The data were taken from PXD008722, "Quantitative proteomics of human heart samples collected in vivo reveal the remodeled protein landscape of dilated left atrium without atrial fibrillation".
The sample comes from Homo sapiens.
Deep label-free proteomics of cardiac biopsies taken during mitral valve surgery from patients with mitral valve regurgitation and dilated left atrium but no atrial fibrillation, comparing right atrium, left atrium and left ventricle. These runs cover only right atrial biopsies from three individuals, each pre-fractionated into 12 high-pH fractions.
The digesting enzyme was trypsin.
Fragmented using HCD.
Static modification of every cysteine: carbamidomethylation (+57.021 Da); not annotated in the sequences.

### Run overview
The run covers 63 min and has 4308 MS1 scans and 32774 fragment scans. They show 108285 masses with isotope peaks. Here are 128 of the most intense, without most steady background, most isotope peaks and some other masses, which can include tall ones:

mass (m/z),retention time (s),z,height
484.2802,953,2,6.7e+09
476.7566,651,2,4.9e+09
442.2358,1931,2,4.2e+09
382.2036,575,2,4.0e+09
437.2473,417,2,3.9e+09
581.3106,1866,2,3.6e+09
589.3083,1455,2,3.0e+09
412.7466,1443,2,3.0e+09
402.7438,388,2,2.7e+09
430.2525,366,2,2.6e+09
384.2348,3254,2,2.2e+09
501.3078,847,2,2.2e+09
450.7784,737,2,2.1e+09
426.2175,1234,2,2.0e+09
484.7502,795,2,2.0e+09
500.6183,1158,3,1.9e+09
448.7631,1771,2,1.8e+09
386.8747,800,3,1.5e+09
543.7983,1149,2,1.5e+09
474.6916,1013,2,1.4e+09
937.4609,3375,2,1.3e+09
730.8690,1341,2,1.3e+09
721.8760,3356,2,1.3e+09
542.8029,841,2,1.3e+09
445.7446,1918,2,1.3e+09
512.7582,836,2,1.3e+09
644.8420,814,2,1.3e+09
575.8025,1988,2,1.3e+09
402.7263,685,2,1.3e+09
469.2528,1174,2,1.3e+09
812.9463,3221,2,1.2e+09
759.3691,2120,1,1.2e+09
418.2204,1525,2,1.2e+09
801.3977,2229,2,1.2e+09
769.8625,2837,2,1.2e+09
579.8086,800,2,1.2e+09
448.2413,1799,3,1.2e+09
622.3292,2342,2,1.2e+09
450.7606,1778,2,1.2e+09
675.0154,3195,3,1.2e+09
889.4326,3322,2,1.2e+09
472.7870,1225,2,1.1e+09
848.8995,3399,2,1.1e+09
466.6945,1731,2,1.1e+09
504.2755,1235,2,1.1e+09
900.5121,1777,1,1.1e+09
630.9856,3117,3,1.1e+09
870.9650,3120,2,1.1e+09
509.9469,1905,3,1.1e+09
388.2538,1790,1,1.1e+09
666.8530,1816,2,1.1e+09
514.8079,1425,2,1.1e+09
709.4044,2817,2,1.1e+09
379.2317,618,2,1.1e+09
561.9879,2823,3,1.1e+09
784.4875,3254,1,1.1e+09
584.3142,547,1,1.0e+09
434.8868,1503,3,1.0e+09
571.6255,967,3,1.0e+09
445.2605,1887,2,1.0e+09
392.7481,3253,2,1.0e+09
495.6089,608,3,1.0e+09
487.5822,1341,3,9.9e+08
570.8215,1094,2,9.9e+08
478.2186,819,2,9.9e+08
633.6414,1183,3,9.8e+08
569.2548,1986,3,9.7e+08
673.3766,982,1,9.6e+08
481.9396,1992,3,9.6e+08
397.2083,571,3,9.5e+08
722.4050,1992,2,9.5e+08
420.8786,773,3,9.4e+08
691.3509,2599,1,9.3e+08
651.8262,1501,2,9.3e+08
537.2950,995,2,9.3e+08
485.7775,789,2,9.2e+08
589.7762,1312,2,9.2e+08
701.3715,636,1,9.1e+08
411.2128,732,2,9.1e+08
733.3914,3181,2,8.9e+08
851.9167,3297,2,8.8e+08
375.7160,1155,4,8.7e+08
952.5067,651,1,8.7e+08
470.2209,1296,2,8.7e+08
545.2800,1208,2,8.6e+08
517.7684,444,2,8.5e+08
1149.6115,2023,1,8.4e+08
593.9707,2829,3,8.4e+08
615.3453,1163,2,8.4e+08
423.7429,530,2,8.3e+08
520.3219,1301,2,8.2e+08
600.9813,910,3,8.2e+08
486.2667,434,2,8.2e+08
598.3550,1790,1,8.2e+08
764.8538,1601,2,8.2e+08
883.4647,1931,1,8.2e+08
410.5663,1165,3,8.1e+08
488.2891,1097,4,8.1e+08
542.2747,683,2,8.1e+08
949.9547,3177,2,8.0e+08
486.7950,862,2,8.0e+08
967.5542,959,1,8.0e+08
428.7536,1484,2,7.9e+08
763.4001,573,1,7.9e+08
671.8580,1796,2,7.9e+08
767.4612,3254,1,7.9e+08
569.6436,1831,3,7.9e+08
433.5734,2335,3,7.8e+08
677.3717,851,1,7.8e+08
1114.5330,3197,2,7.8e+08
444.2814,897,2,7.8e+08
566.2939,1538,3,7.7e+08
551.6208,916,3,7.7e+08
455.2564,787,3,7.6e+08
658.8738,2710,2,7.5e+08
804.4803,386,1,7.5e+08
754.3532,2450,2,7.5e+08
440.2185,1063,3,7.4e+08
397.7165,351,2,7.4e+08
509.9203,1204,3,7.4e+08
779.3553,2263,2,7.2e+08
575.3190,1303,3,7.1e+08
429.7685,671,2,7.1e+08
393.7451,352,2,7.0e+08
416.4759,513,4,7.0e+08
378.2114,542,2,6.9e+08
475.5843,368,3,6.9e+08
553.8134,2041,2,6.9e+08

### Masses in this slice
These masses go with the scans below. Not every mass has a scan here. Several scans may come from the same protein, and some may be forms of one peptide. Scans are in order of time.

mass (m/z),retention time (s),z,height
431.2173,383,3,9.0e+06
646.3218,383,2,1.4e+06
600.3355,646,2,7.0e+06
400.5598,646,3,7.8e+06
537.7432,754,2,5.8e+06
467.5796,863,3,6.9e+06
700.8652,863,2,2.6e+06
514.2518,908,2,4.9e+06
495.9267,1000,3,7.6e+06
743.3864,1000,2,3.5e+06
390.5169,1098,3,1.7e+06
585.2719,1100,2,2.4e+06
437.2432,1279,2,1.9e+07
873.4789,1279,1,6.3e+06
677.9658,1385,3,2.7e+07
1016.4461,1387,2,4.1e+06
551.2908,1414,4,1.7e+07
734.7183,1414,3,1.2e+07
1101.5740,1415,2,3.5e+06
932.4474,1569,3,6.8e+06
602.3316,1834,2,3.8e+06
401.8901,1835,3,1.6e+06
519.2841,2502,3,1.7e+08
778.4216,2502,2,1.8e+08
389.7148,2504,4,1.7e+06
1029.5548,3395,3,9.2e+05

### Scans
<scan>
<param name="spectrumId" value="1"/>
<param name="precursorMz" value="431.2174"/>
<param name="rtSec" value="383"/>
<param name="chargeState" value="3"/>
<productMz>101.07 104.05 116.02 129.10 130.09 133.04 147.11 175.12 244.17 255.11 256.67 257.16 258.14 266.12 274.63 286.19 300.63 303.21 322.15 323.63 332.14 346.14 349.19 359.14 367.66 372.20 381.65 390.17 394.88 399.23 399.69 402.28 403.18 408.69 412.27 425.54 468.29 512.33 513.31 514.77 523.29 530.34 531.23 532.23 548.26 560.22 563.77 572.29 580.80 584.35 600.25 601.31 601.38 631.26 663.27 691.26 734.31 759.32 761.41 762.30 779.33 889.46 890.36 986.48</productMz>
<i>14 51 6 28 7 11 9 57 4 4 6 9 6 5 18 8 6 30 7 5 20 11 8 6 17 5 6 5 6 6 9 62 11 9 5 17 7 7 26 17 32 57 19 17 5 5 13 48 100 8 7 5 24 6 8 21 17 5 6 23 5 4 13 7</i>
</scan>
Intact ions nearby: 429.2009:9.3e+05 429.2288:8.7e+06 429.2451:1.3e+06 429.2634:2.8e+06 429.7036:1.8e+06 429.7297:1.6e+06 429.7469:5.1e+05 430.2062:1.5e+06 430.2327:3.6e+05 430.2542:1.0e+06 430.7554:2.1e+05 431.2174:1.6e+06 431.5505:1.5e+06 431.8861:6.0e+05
Candidate: MDRQCAQVKR 99%
From: Caveolae-associated protein 2 (CAVIN2, O95810)
Peak identities: {"y9++": 580.80, "y3": 402.28, "y4": 530.34, "y1": 175.12, "Imm-M": 104.05, "y9-NH3++": 572.29, "y8++": 523.29, "y2": 303.21, "y4-NH3": 513.31, "y5": 601.38, "b6": 762.30, "b5": 691.26, "b4": 531.23, "parent-NH3+++": 425.54, "y8-NH3++": 514.77, "a6": 734.31, "Imm-Q": 101.07, "b7": 890.36, "Imm-C(cam)": 133.04, "b3": 403.18, "b5++": 346.14, "y4-NH3++": 257.16, "y8+++": 349.19, "y2-NH3": 286.19, "y5-NH3": 584.35, "a5": 663.27, "y4-H2O": 512.33, "y6": 761.41, "b6++": 381.65, "int(DRQC)": 560.22, "b4++": 266.12, "y7": 889.46}

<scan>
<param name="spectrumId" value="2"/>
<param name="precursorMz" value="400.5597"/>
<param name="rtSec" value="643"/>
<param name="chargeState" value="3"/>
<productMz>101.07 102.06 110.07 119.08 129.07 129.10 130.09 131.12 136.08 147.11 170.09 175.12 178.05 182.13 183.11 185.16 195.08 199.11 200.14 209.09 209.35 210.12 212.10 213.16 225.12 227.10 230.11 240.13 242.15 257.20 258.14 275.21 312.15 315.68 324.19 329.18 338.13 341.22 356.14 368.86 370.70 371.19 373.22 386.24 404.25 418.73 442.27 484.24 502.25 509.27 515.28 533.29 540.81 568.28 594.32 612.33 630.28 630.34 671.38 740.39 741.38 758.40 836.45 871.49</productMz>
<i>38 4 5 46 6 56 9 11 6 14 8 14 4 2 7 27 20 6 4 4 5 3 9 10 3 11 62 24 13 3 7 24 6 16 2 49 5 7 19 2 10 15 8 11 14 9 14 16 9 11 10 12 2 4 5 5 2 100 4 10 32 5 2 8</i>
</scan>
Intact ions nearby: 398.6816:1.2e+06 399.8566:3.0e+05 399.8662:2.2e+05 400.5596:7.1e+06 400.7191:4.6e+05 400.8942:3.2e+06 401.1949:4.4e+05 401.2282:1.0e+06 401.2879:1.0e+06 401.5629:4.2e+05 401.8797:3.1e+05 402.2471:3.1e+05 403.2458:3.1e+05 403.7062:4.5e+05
Candidate: TQVLQPEEKK 99%
From: Mitochondrial inner membrane m-AAA protease component AFG3L2 (AFG3L2, Q9Y4W6)
Peak identities: {"y5": 630.34, "b2": 230.11, "y1-H2O": 129.10, "b3": 329.18, "Imm-Q": 101.07, "y6-NH3": 741.38, "int(VL-CO)": 185.16, "y2": 275.21, "int(PEE)": 356.14, "y5++": 315.68, "int(PEEK)": 484.24, "y6-NH3++": 371.19, "y3": 404.25, "y1": 147.11, "b4": 442.27, "int(LQ)": 242.15, "y4": 533.29, "y3-H2O": 386.24, "int(PE)": 227.10, "int(VL)": 213.16, "y6-H2O++": 370.70, "y4-H2O": 515.28, "y6-H2O": 740.39, "b2-H2O": 212.10, "y1-NH3": 130.09, "y7": 871.49, "y4-H2O++": 258.14, "int(QVL)": 341.22, "int(PE-CO)": 199.11, "b3-NH3": 312.15, "y5-H2O": 612.33, "y6": 758.40, "int(PEE-H2O)": 338.13, "Imm-E": 102.06, "int(PE-H2O)": 209.09, "y2-H2O": 257.20, "y9-H2O++": 540.81, "y8+++": 324.19}

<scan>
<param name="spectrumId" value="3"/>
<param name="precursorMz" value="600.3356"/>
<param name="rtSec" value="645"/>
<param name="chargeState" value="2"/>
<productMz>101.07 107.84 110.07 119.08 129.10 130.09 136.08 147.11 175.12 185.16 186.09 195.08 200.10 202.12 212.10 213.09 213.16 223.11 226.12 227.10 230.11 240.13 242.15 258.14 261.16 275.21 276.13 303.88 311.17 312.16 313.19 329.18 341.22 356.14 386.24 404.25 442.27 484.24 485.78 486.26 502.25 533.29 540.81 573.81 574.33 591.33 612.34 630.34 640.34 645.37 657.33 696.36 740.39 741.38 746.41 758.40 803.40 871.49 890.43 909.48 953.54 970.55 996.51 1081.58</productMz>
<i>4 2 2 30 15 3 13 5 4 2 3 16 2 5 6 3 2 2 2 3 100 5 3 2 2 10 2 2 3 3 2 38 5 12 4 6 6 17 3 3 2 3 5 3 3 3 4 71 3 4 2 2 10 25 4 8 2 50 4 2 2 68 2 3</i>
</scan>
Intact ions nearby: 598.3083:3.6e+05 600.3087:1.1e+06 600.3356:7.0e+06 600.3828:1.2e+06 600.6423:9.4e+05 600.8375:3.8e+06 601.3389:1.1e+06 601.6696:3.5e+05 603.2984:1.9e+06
The same neutral mass as scan 2, at another charge and at about the same time. The peaks in common include scan 2's b4, y1, y2, y3, y4, y5, y6 and y7.
Candidate: TQVLQPEEKK 99%
From: Mitochondrial inner membrane m-AAA protease component AFG3L2 (AFG3L2, Q9Y4W6)
Peak identities: {"b2": 230.11, "y5": 630.34, "y8": 970.55, "y7": 871.49, "b3": 329.18, "y6-NH3": 741.38, "int(PEEK)": 484.24, "y1-H2O": 129.10, "int(PEE)": 356.14, "y2": 275.21, "y6-H2O": 740.39, "y6": 758.40, "b2-H2O": 212.10, "y3": 404.25, "b4": 442.27, "y9-H2O++": 540.81, "y1": 147.11, "int(EK-H2O)": 240.13, "int(QVL)": 341.22, "a2": 202.12, "y5-H2O": 612.34, "y3-H2O": 386.24, "Imm-Q": 101.07, "int(LQ)": 242.15, "int(PE)": 227.10, "y8++": 485.78, "y1-NH3": 130.09, "b3-NH3": 312.16, "y9-NH3": 1081.58, "y4": 533.29, "parent-H2O++": 591.33, "b3-H2O": 311.17, "b2-NH3": 213.09, "y8-NH3": 953.54, "int(EK)": 258.14, "int(VL)": 213.16, "int(VL-CO)": 185.16, "int(QP)": 226.12}
Likely also present: KTGQAPGYSYTAANKNK, 3+, precursor 600.31. Ions: y2 261.16, b5 486.26, y5 574.33, b7 640.34, y6 645.37, y7 746.41, b8 803.40, b9 890.43, y8 909.48, y9 996.51

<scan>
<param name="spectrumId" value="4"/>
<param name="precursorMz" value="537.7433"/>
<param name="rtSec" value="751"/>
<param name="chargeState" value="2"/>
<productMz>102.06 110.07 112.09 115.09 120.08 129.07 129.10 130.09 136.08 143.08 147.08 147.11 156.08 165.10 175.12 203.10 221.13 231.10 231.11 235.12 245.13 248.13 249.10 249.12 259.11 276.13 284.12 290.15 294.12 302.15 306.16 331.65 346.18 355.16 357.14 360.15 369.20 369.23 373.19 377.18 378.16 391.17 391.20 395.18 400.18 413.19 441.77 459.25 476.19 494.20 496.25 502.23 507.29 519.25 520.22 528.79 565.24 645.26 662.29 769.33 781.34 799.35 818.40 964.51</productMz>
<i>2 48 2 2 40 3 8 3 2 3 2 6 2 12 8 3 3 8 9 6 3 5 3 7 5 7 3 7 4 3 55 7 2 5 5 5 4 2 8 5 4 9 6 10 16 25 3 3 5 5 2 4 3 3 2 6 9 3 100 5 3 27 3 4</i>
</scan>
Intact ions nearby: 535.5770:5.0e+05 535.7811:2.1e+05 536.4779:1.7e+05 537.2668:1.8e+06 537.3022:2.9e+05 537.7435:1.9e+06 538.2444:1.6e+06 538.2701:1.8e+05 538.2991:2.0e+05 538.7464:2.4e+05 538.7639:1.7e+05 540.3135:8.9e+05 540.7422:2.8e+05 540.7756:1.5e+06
Candidate: FQHPGSDMR 99%
From: Caveolae-associated protein 2 (CAVIN2, O95810)
Peak identities: {"y6": 662.29, "y2": 306.16, "Imm-H": 110.07, "Imm-F": 120.08, "y7": 799.35, "b3": 413.19, "y7++": 400.18, "b3-H2O": 395.18, "y7-H2O++": 391.17, "y5": 565.24, "y1": 175.12, "y6++": 331.65, "b2": 276.13, "int(HP)": 235.12, "b2-NH3": 259.11, "b7": 769.33, "int(PGSD)": 357.14, "y7-H2O": 781.34, "y6-NH3": 645.26, "Imm-R-NH3": 112.09}

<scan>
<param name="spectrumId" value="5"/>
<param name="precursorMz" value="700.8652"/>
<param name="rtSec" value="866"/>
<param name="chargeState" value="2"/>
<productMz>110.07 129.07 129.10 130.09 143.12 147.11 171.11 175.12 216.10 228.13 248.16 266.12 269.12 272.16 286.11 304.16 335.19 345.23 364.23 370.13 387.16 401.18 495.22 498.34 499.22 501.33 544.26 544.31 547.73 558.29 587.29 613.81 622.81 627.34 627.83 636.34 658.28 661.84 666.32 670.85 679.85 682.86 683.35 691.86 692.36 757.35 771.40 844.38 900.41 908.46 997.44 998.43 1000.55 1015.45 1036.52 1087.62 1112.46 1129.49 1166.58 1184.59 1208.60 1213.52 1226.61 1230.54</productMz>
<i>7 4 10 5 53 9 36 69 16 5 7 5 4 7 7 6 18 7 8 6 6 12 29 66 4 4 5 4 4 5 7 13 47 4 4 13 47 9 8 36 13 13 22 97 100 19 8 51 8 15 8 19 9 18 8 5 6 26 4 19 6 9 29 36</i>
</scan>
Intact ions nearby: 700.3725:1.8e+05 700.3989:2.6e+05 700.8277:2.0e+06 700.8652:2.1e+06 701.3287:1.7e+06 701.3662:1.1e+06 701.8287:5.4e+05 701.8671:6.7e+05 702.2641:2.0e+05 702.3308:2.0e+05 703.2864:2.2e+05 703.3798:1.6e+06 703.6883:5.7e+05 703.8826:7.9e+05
Candidate: ERDELQEGLRR 95%
From: Rab GTPase-binding effector protein 2 (RABEP2, Q9H5N1)
Peak identities: {"parent-NH3++": 692.36, "parent-H2O++": 691.86, "y1": 175.12, "b10": 1226.61, "b10++": 613.81, "y10++": 636.34, "b3": 401.18, "y8": 1000.55, "b7": 900.41, "b10-H2O": 1208.60, "y9++": 558.29, "y4": 501.33, "y10-NH3++": 627.83, "y10-H2O++": 627.34, "b2-NH3": 269.12}

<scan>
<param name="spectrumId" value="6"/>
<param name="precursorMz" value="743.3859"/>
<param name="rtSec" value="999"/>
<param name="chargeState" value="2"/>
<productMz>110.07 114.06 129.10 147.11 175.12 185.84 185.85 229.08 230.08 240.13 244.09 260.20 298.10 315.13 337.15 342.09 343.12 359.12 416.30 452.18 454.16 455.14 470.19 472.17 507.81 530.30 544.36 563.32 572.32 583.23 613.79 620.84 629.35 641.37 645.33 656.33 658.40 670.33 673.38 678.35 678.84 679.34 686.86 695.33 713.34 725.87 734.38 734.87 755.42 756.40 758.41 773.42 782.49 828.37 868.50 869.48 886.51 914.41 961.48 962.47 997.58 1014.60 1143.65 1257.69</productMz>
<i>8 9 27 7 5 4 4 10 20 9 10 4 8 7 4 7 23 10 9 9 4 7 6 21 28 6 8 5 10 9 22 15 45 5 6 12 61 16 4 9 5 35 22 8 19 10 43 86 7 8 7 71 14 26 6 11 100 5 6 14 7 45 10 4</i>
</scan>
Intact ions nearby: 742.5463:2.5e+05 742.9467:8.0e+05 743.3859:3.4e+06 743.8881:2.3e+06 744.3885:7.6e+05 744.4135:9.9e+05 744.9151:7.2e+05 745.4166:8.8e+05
Candidate: [+42.0106]-ADNEKLDNQRLK 99%
From: Importin subunit alpha-3 (KPNA4, O00629)
Peak identities: {"y7": 886.51, "parent-NH3++": 734.87, "y6": 773.42, "y5": 658.40, "y10++": 629.35, "y8": 1014.60, "parent-H2O++": 734.38, "y8++": 507.81, "y1-H2O": 129.10, "b7": 828.37, "b3": 343.12, "b10++": 613.79, "y11++": 686.86, "b4": 472.17, "int(DN)": 230.08, "b6": 713.34, "b11++": 670.33, "y10-NH3++": 620.84, "y7-NH3": 869.48, "y9++": 572.32, "int(DNE)": 359.12, "y9": 1143.65, "int(NE)": 244.09, "b2": 229.08, "b5-NH3": 583.23, "y3": 416.30, "y11-NH3++": 678.35, "b1": 114.06, "b6-H2O": 695.33, "y4": 544.36, "y6-NH3": 756.40, "b4-NH3": 455.14, "y1": 147.11, "y8-NH3": 997.58, "y6-H2O": 755.42, "a3": 315.13, "y7-H2O": 868.50, "y5-NH3": 641.37, "y9-H2O++": 563.32, "b4-H2O": 454.16, "y2": 260.20, "y10": 1257.69}

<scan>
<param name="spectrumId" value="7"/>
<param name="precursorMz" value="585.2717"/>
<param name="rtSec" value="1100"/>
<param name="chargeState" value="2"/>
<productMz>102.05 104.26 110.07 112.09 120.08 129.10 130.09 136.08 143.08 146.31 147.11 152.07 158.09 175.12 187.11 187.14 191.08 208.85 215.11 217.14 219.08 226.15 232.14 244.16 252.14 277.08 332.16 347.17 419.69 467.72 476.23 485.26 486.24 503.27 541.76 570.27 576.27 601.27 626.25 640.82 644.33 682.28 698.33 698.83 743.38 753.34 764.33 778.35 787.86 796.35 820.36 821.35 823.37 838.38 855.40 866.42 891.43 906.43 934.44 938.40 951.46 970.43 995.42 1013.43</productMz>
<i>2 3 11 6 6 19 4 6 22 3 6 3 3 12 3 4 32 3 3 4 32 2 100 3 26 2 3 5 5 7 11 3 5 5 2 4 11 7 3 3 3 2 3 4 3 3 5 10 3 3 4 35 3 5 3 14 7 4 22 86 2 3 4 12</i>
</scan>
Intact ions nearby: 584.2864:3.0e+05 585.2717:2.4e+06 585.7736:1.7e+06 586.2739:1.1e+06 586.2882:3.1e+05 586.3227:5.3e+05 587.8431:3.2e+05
Candidate: SMLGYDRDGR 99%
From: Serine/threonine-protein kinase WNK2 (WNK2, Q9Y3S1)
Peak identities: {"y2": 232.14, "b8": 938.40, "y7-NH3": 821.35, "b2": 219.08, "a2": 191.08, "y8-NH3": 934.44, "y1": 175.12, "parent-H2O++": 576.27, "y8++": 476.23, "y8-NH3++": 467.72, "y5-NH3": 601.27, "Imm-Y": 136.08, "Imm-R-NH3": 112.09, "y4": 503.27, "y6-NH3": 764.33, "y7": 838.38, "y3": 347.17, "y7++": 419.69, "y4-NH3": 486.24, "b9": 995.42, "y7-H2O": 820.36, "y2-NH3": 215.11, "b7": 823.37, "b3": 332.16, "y1-NH3": 158.09, "y4-H2O": 485.26, "y8": 951.46, "y9++": 541.76}

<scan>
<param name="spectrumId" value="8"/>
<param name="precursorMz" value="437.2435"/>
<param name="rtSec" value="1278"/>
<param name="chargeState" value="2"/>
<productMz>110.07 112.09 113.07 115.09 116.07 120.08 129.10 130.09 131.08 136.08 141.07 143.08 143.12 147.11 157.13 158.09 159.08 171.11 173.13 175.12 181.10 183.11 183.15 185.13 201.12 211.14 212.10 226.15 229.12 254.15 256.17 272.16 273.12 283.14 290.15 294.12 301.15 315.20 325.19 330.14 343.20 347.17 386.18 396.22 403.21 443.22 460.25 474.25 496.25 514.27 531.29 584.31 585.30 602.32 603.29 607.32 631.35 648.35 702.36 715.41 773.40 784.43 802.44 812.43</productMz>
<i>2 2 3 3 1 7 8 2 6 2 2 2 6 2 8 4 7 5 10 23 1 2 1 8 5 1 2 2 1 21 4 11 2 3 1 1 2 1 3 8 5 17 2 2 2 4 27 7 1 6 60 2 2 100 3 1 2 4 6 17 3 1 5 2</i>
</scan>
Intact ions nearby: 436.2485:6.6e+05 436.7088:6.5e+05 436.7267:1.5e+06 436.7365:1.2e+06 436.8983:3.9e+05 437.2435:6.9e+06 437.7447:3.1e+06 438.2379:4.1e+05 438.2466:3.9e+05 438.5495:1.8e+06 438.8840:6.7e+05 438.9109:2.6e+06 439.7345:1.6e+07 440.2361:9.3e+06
Candidate: ASLEGQLR 90%
From: Rab GTPase-binding effector protein 2 (RABEP2, Q9H5N1)
Peak identities: {"y5": 602.32, "y1": 175.12, "b3-H2O": 254.15, "y6": 715.41, "b3": 272.16, "int(SL-CO)": 173.13, "b2": 159.08, "a2": 131.08, "int(SL)": 201.12, "y7": 802.44, "y1-NH3": 158.09, "b2-H2O": 141.07, "y5-NH3": 585.30, "int(SL-H2O)": 183.11, "Imm-R-NH3": 112.09, "y5-H2O": 584.31, "y7-H2O": 784.43}

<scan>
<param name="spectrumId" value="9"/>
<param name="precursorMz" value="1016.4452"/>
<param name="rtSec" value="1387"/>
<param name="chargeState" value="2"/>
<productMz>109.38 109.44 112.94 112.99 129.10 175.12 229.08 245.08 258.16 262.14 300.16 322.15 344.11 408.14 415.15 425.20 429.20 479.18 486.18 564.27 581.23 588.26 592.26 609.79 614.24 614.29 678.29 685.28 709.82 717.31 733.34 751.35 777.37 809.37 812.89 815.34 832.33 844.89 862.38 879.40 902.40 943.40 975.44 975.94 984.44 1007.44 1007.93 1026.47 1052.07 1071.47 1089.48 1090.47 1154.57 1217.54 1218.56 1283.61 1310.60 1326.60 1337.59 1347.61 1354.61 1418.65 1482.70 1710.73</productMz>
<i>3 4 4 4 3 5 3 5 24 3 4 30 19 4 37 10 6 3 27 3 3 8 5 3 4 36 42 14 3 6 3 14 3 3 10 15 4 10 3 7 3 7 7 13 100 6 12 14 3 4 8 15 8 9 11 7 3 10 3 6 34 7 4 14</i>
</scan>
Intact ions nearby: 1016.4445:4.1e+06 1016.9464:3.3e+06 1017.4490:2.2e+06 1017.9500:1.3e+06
Candidate: [+42.0106]-GEDAAQAEKFQHPGSDM[+15.9949]R 99%
From: Caveolae-associated protein 2 (CAVIN2, O95810)
Peak identities: {"parent-CH4SO++": 984.44, "y6": 678.29, "b4": 415.15, "y6-CH4SO": 614.29, "b12": 1354.61, "y2": 322.15, "b5": 486.18, "y2-CH4SO": 258.16, "b3": 344.11, "y9": 1090.47, "y7": 815.34, "y7-CH4SO": 751.35, "b16": 1710.73, "b7": 685.28, "y9-CH4SO": 1026.47, "parent-NH3++": 1007.93, "y10": 1218.56, "y15-CH4SO++": 812.89, "a12": 1326.60, "y15++": 844.89, "b11": 1217.54, "y10-CH4SO": 1154.57, "b10": 1089.48, "y8": 943.40, "y8-CH4SO": 879.40, "y12": 1418.65, "y11-CH4SO": 1283.61, "parent-H2O++": 1007.44, "y11": 1347.61, "y1": 175.12, "int(ED)": 245.08, "b10-H2O": 1071.47, "y13-CH4SO": 1482.70, "b6": 614.24, "y12++": 709.82, "y14++": 809.37, "y14-CH4SO++": 777.37, "y5": 581.23, "b2": 229.08, "y16++": 902.40, "y10++": 609.79}

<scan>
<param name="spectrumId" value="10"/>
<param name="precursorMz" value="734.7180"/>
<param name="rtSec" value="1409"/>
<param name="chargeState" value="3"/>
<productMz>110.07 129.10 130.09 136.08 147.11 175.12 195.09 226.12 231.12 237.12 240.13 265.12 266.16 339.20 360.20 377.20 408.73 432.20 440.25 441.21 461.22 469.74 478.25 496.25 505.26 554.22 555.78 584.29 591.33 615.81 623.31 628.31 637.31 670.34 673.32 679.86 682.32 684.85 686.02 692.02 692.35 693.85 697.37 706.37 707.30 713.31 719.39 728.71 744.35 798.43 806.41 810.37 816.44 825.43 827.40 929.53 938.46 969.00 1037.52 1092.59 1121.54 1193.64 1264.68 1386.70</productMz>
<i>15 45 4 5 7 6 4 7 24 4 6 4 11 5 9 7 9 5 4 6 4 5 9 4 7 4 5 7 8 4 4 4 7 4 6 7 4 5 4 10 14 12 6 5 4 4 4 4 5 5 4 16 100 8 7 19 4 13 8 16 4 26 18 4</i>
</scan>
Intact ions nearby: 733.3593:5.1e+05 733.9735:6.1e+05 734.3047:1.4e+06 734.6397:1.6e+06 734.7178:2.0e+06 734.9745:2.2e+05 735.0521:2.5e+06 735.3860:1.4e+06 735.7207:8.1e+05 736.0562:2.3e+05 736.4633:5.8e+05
Candidate: KHGTEEQKATYLPQLTTEK 99%
From: Short/branched chain specific acyl-CoA dehydrogenase, mitochondrial (ACADSB, P45954)
Peak identities: {"y7": 816.44, "y1-H2O": 129.10, "y10": 1193.64, "y8": 929.53, "y11": 1264.68, "b7": 810.37, "y9": 1092.59, "Imm-H": 110.07, "y18+++ iso1": 692.35, "y17++": 969.00, "b12++": 693.85, "b2": 266.16, "y18+++": 692.02, "y4": 478.25, "y7++": 408.73, "y6++": 360.20, "y5": 591.33, "y18++": 1037.52, "y14++": 825.43, "b9++": 505.26, "b11++": 637.31, "y1": 147.11, "y3": 377.20, "int(PQ)": 226.12, "Imm-Y": 136.08, "b10++": 555.78, "int(LPQ)": 339.20, "y7-H2O": 798.43, "b12-H2O++": 684.85, "b8++": 469.74, "y1-NH3": 130.09, "b8": 938.46, "int(PQLTTE)": 670.34, "y6": 719.39, "b6": 682.32, "parent-H2O+++": 728.71, "int(TY-CO)": 237.12, "b9-H2O++": 496.25, "int(HG)": 195.09, "b12": 1386.70, "int(TY)": 265.12, "b11-H2O++": 628.31, "b14++": 806.41, "int(PQLT)": 440.25, "y4-NH3": 461.22}

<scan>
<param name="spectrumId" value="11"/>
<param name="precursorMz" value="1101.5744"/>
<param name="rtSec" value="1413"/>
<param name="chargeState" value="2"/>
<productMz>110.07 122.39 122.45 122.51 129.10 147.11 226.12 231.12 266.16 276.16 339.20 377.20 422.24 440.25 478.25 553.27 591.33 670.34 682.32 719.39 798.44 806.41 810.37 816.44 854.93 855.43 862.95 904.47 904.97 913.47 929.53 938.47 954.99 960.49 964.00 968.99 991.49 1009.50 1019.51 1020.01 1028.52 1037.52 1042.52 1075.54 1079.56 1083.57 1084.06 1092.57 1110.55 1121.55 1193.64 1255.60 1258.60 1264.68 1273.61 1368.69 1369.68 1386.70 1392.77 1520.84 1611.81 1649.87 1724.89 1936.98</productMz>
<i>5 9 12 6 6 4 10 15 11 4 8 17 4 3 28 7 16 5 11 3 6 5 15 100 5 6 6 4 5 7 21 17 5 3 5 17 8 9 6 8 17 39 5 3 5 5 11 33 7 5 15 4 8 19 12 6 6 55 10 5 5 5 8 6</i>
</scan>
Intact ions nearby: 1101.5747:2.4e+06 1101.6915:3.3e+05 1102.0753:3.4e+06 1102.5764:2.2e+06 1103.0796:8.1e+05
The same neutral mass as scan 10, at another charge and at about the same time. Shared peaks include that scan's y5, y6, y7, y8, y10, y11, y17++ and y18++.
Candidate: KHGTEEQKATYLPQLTTEK 99%
From: Short/branched chain specific acyl-CoA dehydrogenase, mitochondrial (ACADSB, P45954)
Peak identities: {"y7": 816.44, "b12": 1386.70, "y18++": 1037.52, "parent-H2O++": 1092.57, "y4": 478.25, "y8": 929.53, "y11": 1264.68, "y17++": 968.99, "b18++": 1028.52, "b8": 938.47, "y3": 377.20, "y5": 591.33, "b7": 810.37, "y10": 1193.64, "b11": 1273.61, "b6": 682.32, "b2": 266.16, "int(PQ)": 226.12, "y12": 1392.77, "b9": 1009.50, "b18-NH3++": 1020.01, "b15": 1724.89, "int(LPQ)": 339.20, "b9-H2O": 991.49, "b5": 553.27, "b10": 1110.55, "b16++": 913.47, "y7-H2O": 798.44, "y17": 1936.98, "b15++": 862.95, "y1-H2O": 129.10, "b12-NH3": 1369.68, "b18-H2O++": 1019.51, "b12-H2O": 1368.69, "b17-H2O++": 954.99, "b14++": 806.41, "b17++": 964.00, "Imm-H": 110.07, "y13": 1520.84, "y14": 1649.87, "b16-H2O++ iso1": 904.97, "b14": 1611.81, "int(PQLTTE)": 670.34, "b16-H2O++": 904.47, "b11-H2O": 1255.60, "y1": 147.11, "y2": 276.16, "int(PQLT)": 440.25, "y6": 719.39, "y17-NH3++": 960.49}

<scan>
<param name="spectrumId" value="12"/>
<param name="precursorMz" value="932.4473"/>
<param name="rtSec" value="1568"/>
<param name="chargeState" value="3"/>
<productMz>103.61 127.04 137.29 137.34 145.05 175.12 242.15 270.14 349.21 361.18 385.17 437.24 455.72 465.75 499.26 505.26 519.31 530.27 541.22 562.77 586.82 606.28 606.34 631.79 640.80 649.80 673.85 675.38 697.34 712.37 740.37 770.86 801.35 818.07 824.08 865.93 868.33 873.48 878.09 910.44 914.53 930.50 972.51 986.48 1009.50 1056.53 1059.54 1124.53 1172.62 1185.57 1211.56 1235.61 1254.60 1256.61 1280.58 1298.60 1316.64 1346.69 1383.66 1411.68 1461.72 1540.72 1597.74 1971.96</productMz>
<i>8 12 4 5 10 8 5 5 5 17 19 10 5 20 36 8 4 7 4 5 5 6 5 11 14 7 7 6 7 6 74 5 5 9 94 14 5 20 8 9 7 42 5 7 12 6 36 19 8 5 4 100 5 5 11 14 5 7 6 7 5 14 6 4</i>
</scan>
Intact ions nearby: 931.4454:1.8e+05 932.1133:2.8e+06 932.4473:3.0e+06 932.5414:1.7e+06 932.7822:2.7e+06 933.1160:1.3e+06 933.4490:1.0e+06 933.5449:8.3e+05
Candidate: no confident match

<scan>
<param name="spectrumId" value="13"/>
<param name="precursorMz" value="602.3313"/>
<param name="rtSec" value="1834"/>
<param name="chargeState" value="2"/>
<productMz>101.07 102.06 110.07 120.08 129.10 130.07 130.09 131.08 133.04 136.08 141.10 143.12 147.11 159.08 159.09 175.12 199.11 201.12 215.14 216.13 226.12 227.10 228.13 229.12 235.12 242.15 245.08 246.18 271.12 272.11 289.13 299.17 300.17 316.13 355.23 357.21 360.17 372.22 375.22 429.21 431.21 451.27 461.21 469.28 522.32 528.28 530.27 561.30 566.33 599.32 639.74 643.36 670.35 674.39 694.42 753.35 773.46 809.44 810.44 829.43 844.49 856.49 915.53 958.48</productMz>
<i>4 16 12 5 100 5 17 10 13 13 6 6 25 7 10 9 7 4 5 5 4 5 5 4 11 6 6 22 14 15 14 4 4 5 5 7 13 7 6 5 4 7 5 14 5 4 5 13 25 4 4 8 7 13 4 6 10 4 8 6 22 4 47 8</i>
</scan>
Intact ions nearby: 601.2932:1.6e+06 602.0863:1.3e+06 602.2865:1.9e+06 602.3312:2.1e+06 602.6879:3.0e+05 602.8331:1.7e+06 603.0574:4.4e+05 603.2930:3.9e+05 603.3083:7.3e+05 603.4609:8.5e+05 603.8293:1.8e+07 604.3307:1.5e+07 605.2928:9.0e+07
Candidate: CKAAVLWEVK 99%
From: All-trans-retinol dehydrogenase [NAD(+)] ADH1B (ADH1B, P00325)
Peak identities: {"y1-H2O": 129.10, "y8": 915.53, "y1": 147.11, "y7": 844.49, "y2": 246.18, "y1-NH3": 130.09, "Imm-E": 102.06, "b2-NH3": 272.11, "b2-H2O": 271.12, "b2": 289.13, "y4": 561.30, "y5": 674.39, "b3": 360.17, "a1": 133.04, "Imm-W": 159.09, "y6": 773.46, "b8": 958.48, "b6": 643.36, "y3-H2O": 357.21, "int(AAV)": 242.15, "y3": 375.22, "b7": 829.43, "int(WE)": 316.13, "y9++": 522.32, "int(LWE)": 429.21, "b5": 530.27, "int(AAVL)": 355.23, "b4": 431.21, "int(EV)": 229.12, "int(VLWE)": 528.28, "int(EV-CO)": 201.12, "int(LW)": 300.17}

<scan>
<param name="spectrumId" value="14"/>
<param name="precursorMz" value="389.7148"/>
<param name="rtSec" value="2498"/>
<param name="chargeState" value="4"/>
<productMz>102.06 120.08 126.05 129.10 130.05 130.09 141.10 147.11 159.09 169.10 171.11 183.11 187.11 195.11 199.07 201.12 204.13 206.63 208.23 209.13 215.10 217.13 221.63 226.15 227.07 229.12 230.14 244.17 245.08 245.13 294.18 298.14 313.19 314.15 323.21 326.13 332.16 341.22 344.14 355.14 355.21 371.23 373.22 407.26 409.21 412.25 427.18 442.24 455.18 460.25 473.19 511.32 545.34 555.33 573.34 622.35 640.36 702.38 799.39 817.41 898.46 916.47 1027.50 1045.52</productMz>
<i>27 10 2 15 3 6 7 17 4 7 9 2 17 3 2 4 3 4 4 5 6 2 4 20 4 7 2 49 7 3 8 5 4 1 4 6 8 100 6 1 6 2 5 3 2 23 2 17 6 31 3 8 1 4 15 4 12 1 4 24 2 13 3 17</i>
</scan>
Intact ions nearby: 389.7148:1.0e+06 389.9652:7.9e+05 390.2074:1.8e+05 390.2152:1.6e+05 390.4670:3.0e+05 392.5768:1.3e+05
Candidate: KPFSIEDVEVAPPK 99%
From: All-trans-retinol dehydrogenase [NAD(+)] ADH1B (ADH1B, P00325)
Peak identities: {"y3": 341.22, "y2": 244.17, "b4": 460.25, "Imm-E": 102.06, "b7": 817.41, "y4": 412.25, "b2": 226.15, "y1": 147.11, "b4-H2O": 442.24, "b9": 1045.52, "int(DV-CO)": 187.11, "y1-H2O": 129.10, "b5": 573.34, "b8": 916.47, "y6": 640.36, "Imm-F": 120.08, "y3++": 171.11, "int(PFS)": 332.16, "y5": 511.32, "int(VE)": 229.12, "int(AP)": 169.10, "int(ED)": 245.08, "int(AP-CO)": 141.10, "b3-H2O": 355.21, "int(EDV-H2O)": 326.13, "int(DV)": 215.10, "y1-NH3": 130.09, "int(EDV)": 344.14, "b2-NH3": 209.13, "b3": 373.22, "b7-H2O": 799.39, "int(SI)": 201.12, "y4++": 206.63, "y3-H2O": 323.21, "y6-H2O": 622.35, "b5-H2O": 555.33, "b4-H2O++": 221.63, "int(ED-H2O)": 227.07, "int(PP)": 195.11, "int(EDVE)": 473.19, "int(PF)": 245.13, "b9-H2O": 1027.50, "int(SI-H2O)": 183.11, "b7++": 409.21, "int(PF-CO)": 217.13, "b8-H2O": 898.46, "int(PFS-H2O)": 314.15, "b6": 702.38, "a5": 545.34}

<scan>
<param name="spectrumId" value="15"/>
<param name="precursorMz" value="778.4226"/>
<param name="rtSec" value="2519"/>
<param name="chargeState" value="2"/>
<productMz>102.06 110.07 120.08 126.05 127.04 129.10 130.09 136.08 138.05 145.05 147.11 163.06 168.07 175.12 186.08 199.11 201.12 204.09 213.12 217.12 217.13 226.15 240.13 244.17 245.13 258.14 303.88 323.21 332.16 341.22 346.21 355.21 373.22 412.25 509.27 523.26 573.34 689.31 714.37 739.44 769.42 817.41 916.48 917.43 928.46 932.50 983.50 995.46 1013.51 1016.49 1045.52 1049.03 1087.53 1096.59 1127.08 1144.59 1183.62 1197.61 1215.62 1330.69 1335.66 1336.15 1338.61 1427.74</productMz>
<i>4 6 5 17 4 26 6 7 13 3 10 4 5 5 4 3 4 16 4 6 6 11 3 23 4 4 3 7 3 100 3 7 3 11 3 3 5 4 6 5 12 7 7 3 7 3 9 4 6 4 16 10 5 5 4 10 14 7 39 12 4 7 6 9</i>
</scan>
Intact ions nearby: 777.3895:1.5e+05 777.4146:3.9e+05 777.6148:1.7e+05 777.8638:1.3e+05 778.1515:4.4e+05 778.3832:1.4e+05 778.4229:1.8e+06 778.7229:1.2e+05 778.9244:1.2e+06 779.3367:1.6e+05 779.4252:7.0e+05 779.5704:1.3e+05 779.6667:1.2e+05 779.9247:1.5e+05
The same neutral mass as scan 14, at another charge and at about the same time. Shared peaks include that scan's b5, b7, b8, b9, y1, y2, y3 and y4.
Candidate: KPFSIEDVEVAPPK 99%
From: All-trans-retinol dehydrogenase [NAD(+)] ADH1B (ADH1B, P00325)
Peak identities: {"y3": 341.22, "b11": 1215.62, "y1-H2O": 129.10, "y2": 244.17, "b9": 1045.52, "y11": 1183.62, "y12": 1330.69, "parent-H2O++": 769.42, "b2": 226.15, "y4": 412.25, "y1": 147.11, "b10": 1144.59, "y9": 983.50, "y13": 1427.74, "b7": 817.41, "b3-H2O": 355.21, "b8": 916.48, "b11-H2O": 1197.61, "y3-H2O": 323.21, "y13++": 714.37, "int(PF-CO)": 217.13, "y1-NH3": 130.09, "Imm-F": 120.08, "y10": 1096.59, "b5": 573.34, "y7": 739.44, "int(SI)": 201.12, "int(PFSIED)": 689.31, "int(PF)": 245.13, "Imm-E": 102.06, "b3": 373.22, "int(PFS)": 332.16, "b9++": 523.26}

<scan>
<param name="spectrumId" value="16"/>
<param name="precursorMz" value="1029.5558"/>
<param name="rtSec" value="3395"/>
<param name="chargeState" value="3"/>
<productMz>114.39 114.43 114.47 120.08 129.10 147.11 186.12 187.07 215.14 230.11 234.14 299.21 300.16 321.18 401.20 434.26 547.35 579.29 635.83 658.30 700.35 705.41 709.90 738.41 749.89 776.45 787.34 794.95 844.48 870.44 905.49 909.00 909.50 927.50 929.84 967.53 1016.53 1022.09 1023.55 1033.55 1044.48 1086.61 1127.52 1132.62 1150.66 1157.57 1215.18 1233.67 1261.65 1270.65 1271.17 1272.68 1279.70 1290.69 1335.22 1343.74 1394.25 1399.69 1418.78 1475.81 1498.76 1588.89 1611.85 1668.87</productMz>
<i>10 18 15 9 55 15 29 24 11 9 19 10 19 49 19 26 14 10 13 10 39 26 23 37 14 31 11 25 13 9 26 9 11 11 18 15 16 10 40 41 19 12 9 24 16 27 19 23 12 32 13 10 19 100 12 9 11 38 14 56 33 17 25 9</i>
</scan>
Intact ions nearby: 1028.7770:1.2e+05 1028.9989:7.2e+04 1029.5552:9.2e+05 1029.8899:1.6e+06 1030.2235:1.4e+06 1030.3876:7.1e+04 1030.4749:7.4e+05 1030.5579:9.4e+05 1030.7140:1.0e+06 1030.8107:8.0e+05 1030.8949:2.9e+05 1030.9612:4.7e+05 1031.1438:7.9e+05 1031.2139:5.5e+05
Candidate: GELTQEEKELLEVIGKGTVQEAGTLLSSK 99%
From: Ankyrin repeat and MYND domain-containing protein 2 (ANKMY2, Q8IV38)
Peak identities: {"y13": 1290.69, "y15": 1475.81, "y1-H2O": 129.10, "y3": 321.18, "y10": 1033.55, "parent-H2O+++": 1023.55, "b12++": 700.35, "b12": 1399.69, "y15++": 738.41, "b13": 1498.76, "b11": 1270.65, "y8": 776.45, "int(GK)": 186.12, "b10": 1157.57, "y9": 905.49, "y4": 434.26, "y7": 705.41, "b14": 1611.85, "y16++": 794.95, "y11": 1132.62, "b2": 187.07, "y12": 1233.67, "y14++": 709.90, "b9": 1044.48, "y2": 234.14, "y24++": 1279.70, "b4": 401.20, "b3": 300.16, "y23++": 1215.18, "y26+++": 929.84, "y16": 1588.89, "y10-NH3": 1016.53, "y22++": 1150.66, "y1": 147.11, "y27+++": 967.53, "b13++": 749.89, "y14": 1418.78, "y5": 547.35, "b11++": 635.83, "y17++": 844.48, "y21++": 1086.61, "b24-H2O++": 1261.65, "y25-NH3++": 1335.22, "y18++ iso1": 909.50, "y26++": 1394.25, "b7": 787.34, "int(LT)": 215.14, "b17++": 927.50, "b6": 658.30, "b10++": 579.29, "y13-H2O": 1272.68, "int(IGK)": 299.21, "y20++": 1022.09, "y25++": 1343.74, "b15": 1668.87, "y18++": 909.00, "int(TQ)": 230.11}

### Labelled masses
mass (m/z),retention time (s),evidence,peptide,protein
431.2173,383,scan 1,MDRQCAQVKR,CAVIN2
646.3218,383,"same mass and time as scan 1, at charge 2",MDRQCAQVKR,CAVIN2
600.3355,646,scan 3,TQVLQPEEKK,AFG3L2
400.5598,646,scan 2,TQVLQPEEKK,AFG3L2
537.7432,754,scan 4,FQHPGSDMR,CAVIN2
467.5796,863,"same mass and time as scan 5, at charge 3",ERDELQEGLRR,RABEP2
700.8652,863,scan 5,ERDELQEGLRR,RABEP2
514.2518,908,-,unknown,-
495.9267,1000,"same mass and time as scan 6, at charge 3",[+42.0106]-ADNEKLDNQRLK,KPNA4
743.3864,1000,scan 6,[+42.0106]-ADNEKLDNQRLK,KPNA4
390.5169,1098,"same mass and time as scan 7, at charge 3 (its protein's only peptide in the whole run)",SMLGYDRDGR,WNK2 (rests on one peptide)
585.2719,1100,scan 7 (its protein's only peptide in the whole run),SMLGYDRDGR,WNK2 (rests on one peptide)
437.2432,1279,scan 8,ASLEGQLR,RABEP2
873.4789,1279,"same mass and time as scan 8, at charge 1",ASLEGQLR,RABEP2
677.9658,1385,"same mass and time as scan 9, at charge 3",[+42.0106]-GEDAAQAEKFQHPGSDM[+15.9949]R,CAVIN2
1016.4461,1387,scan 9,[+42.0106]-GEDAAQAEKFQHPGSDM[+15.9949]R,CAVIN2
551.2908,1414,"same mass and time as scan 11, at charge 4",KHGTEEQKATYLPQLTTEK,ACADSB
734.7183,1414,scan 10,KHGTEEQKATYLPQLTTEK,ACADSB
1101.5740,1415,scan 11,KHGTEEQKATYLPQLTTEK,ACADSB
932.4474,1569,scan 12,unknown,-
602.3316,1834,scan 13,CKAAVLWEVK,ADH1B
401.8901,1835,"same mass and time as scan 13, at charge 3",CKAAVLWEVK,ADH1B
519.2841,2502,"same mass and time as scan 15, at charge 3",KPFSIEDVEVAPPK,ADH1B
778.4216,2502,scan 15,KPFSIEDVEVAPPK,ADH1B
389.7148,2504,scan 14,KPFSIEDVEVAPPK,ADH1B
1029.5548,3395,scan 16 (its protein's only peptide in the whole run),GELTQEEKELLEVIGKGTVQEAGTLLSSK,ANKMY2 (rests on one peptide)

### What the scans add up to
- Scans 1, 4 and 9: 3 peptides of Caveolae-associated protein 2 (CAVIN2, O95810). These scans cover residues 2-19 and 132-141 of its 425 residues.
- Scans 5 and 8: 2 peptides of Rab GTPase-binding effector protein 2 (RABEP2, Q9H5N1). These scans cover residues 312-322 and 461-468 of its 569 residues.
- Scans 13, 14 and 15: 2 peptides of All-trans-retinol dehydrogenase [NAD(+)] ADH1B (ADH1B, P00325). These scans cover residues 10-33 of its 375 residues.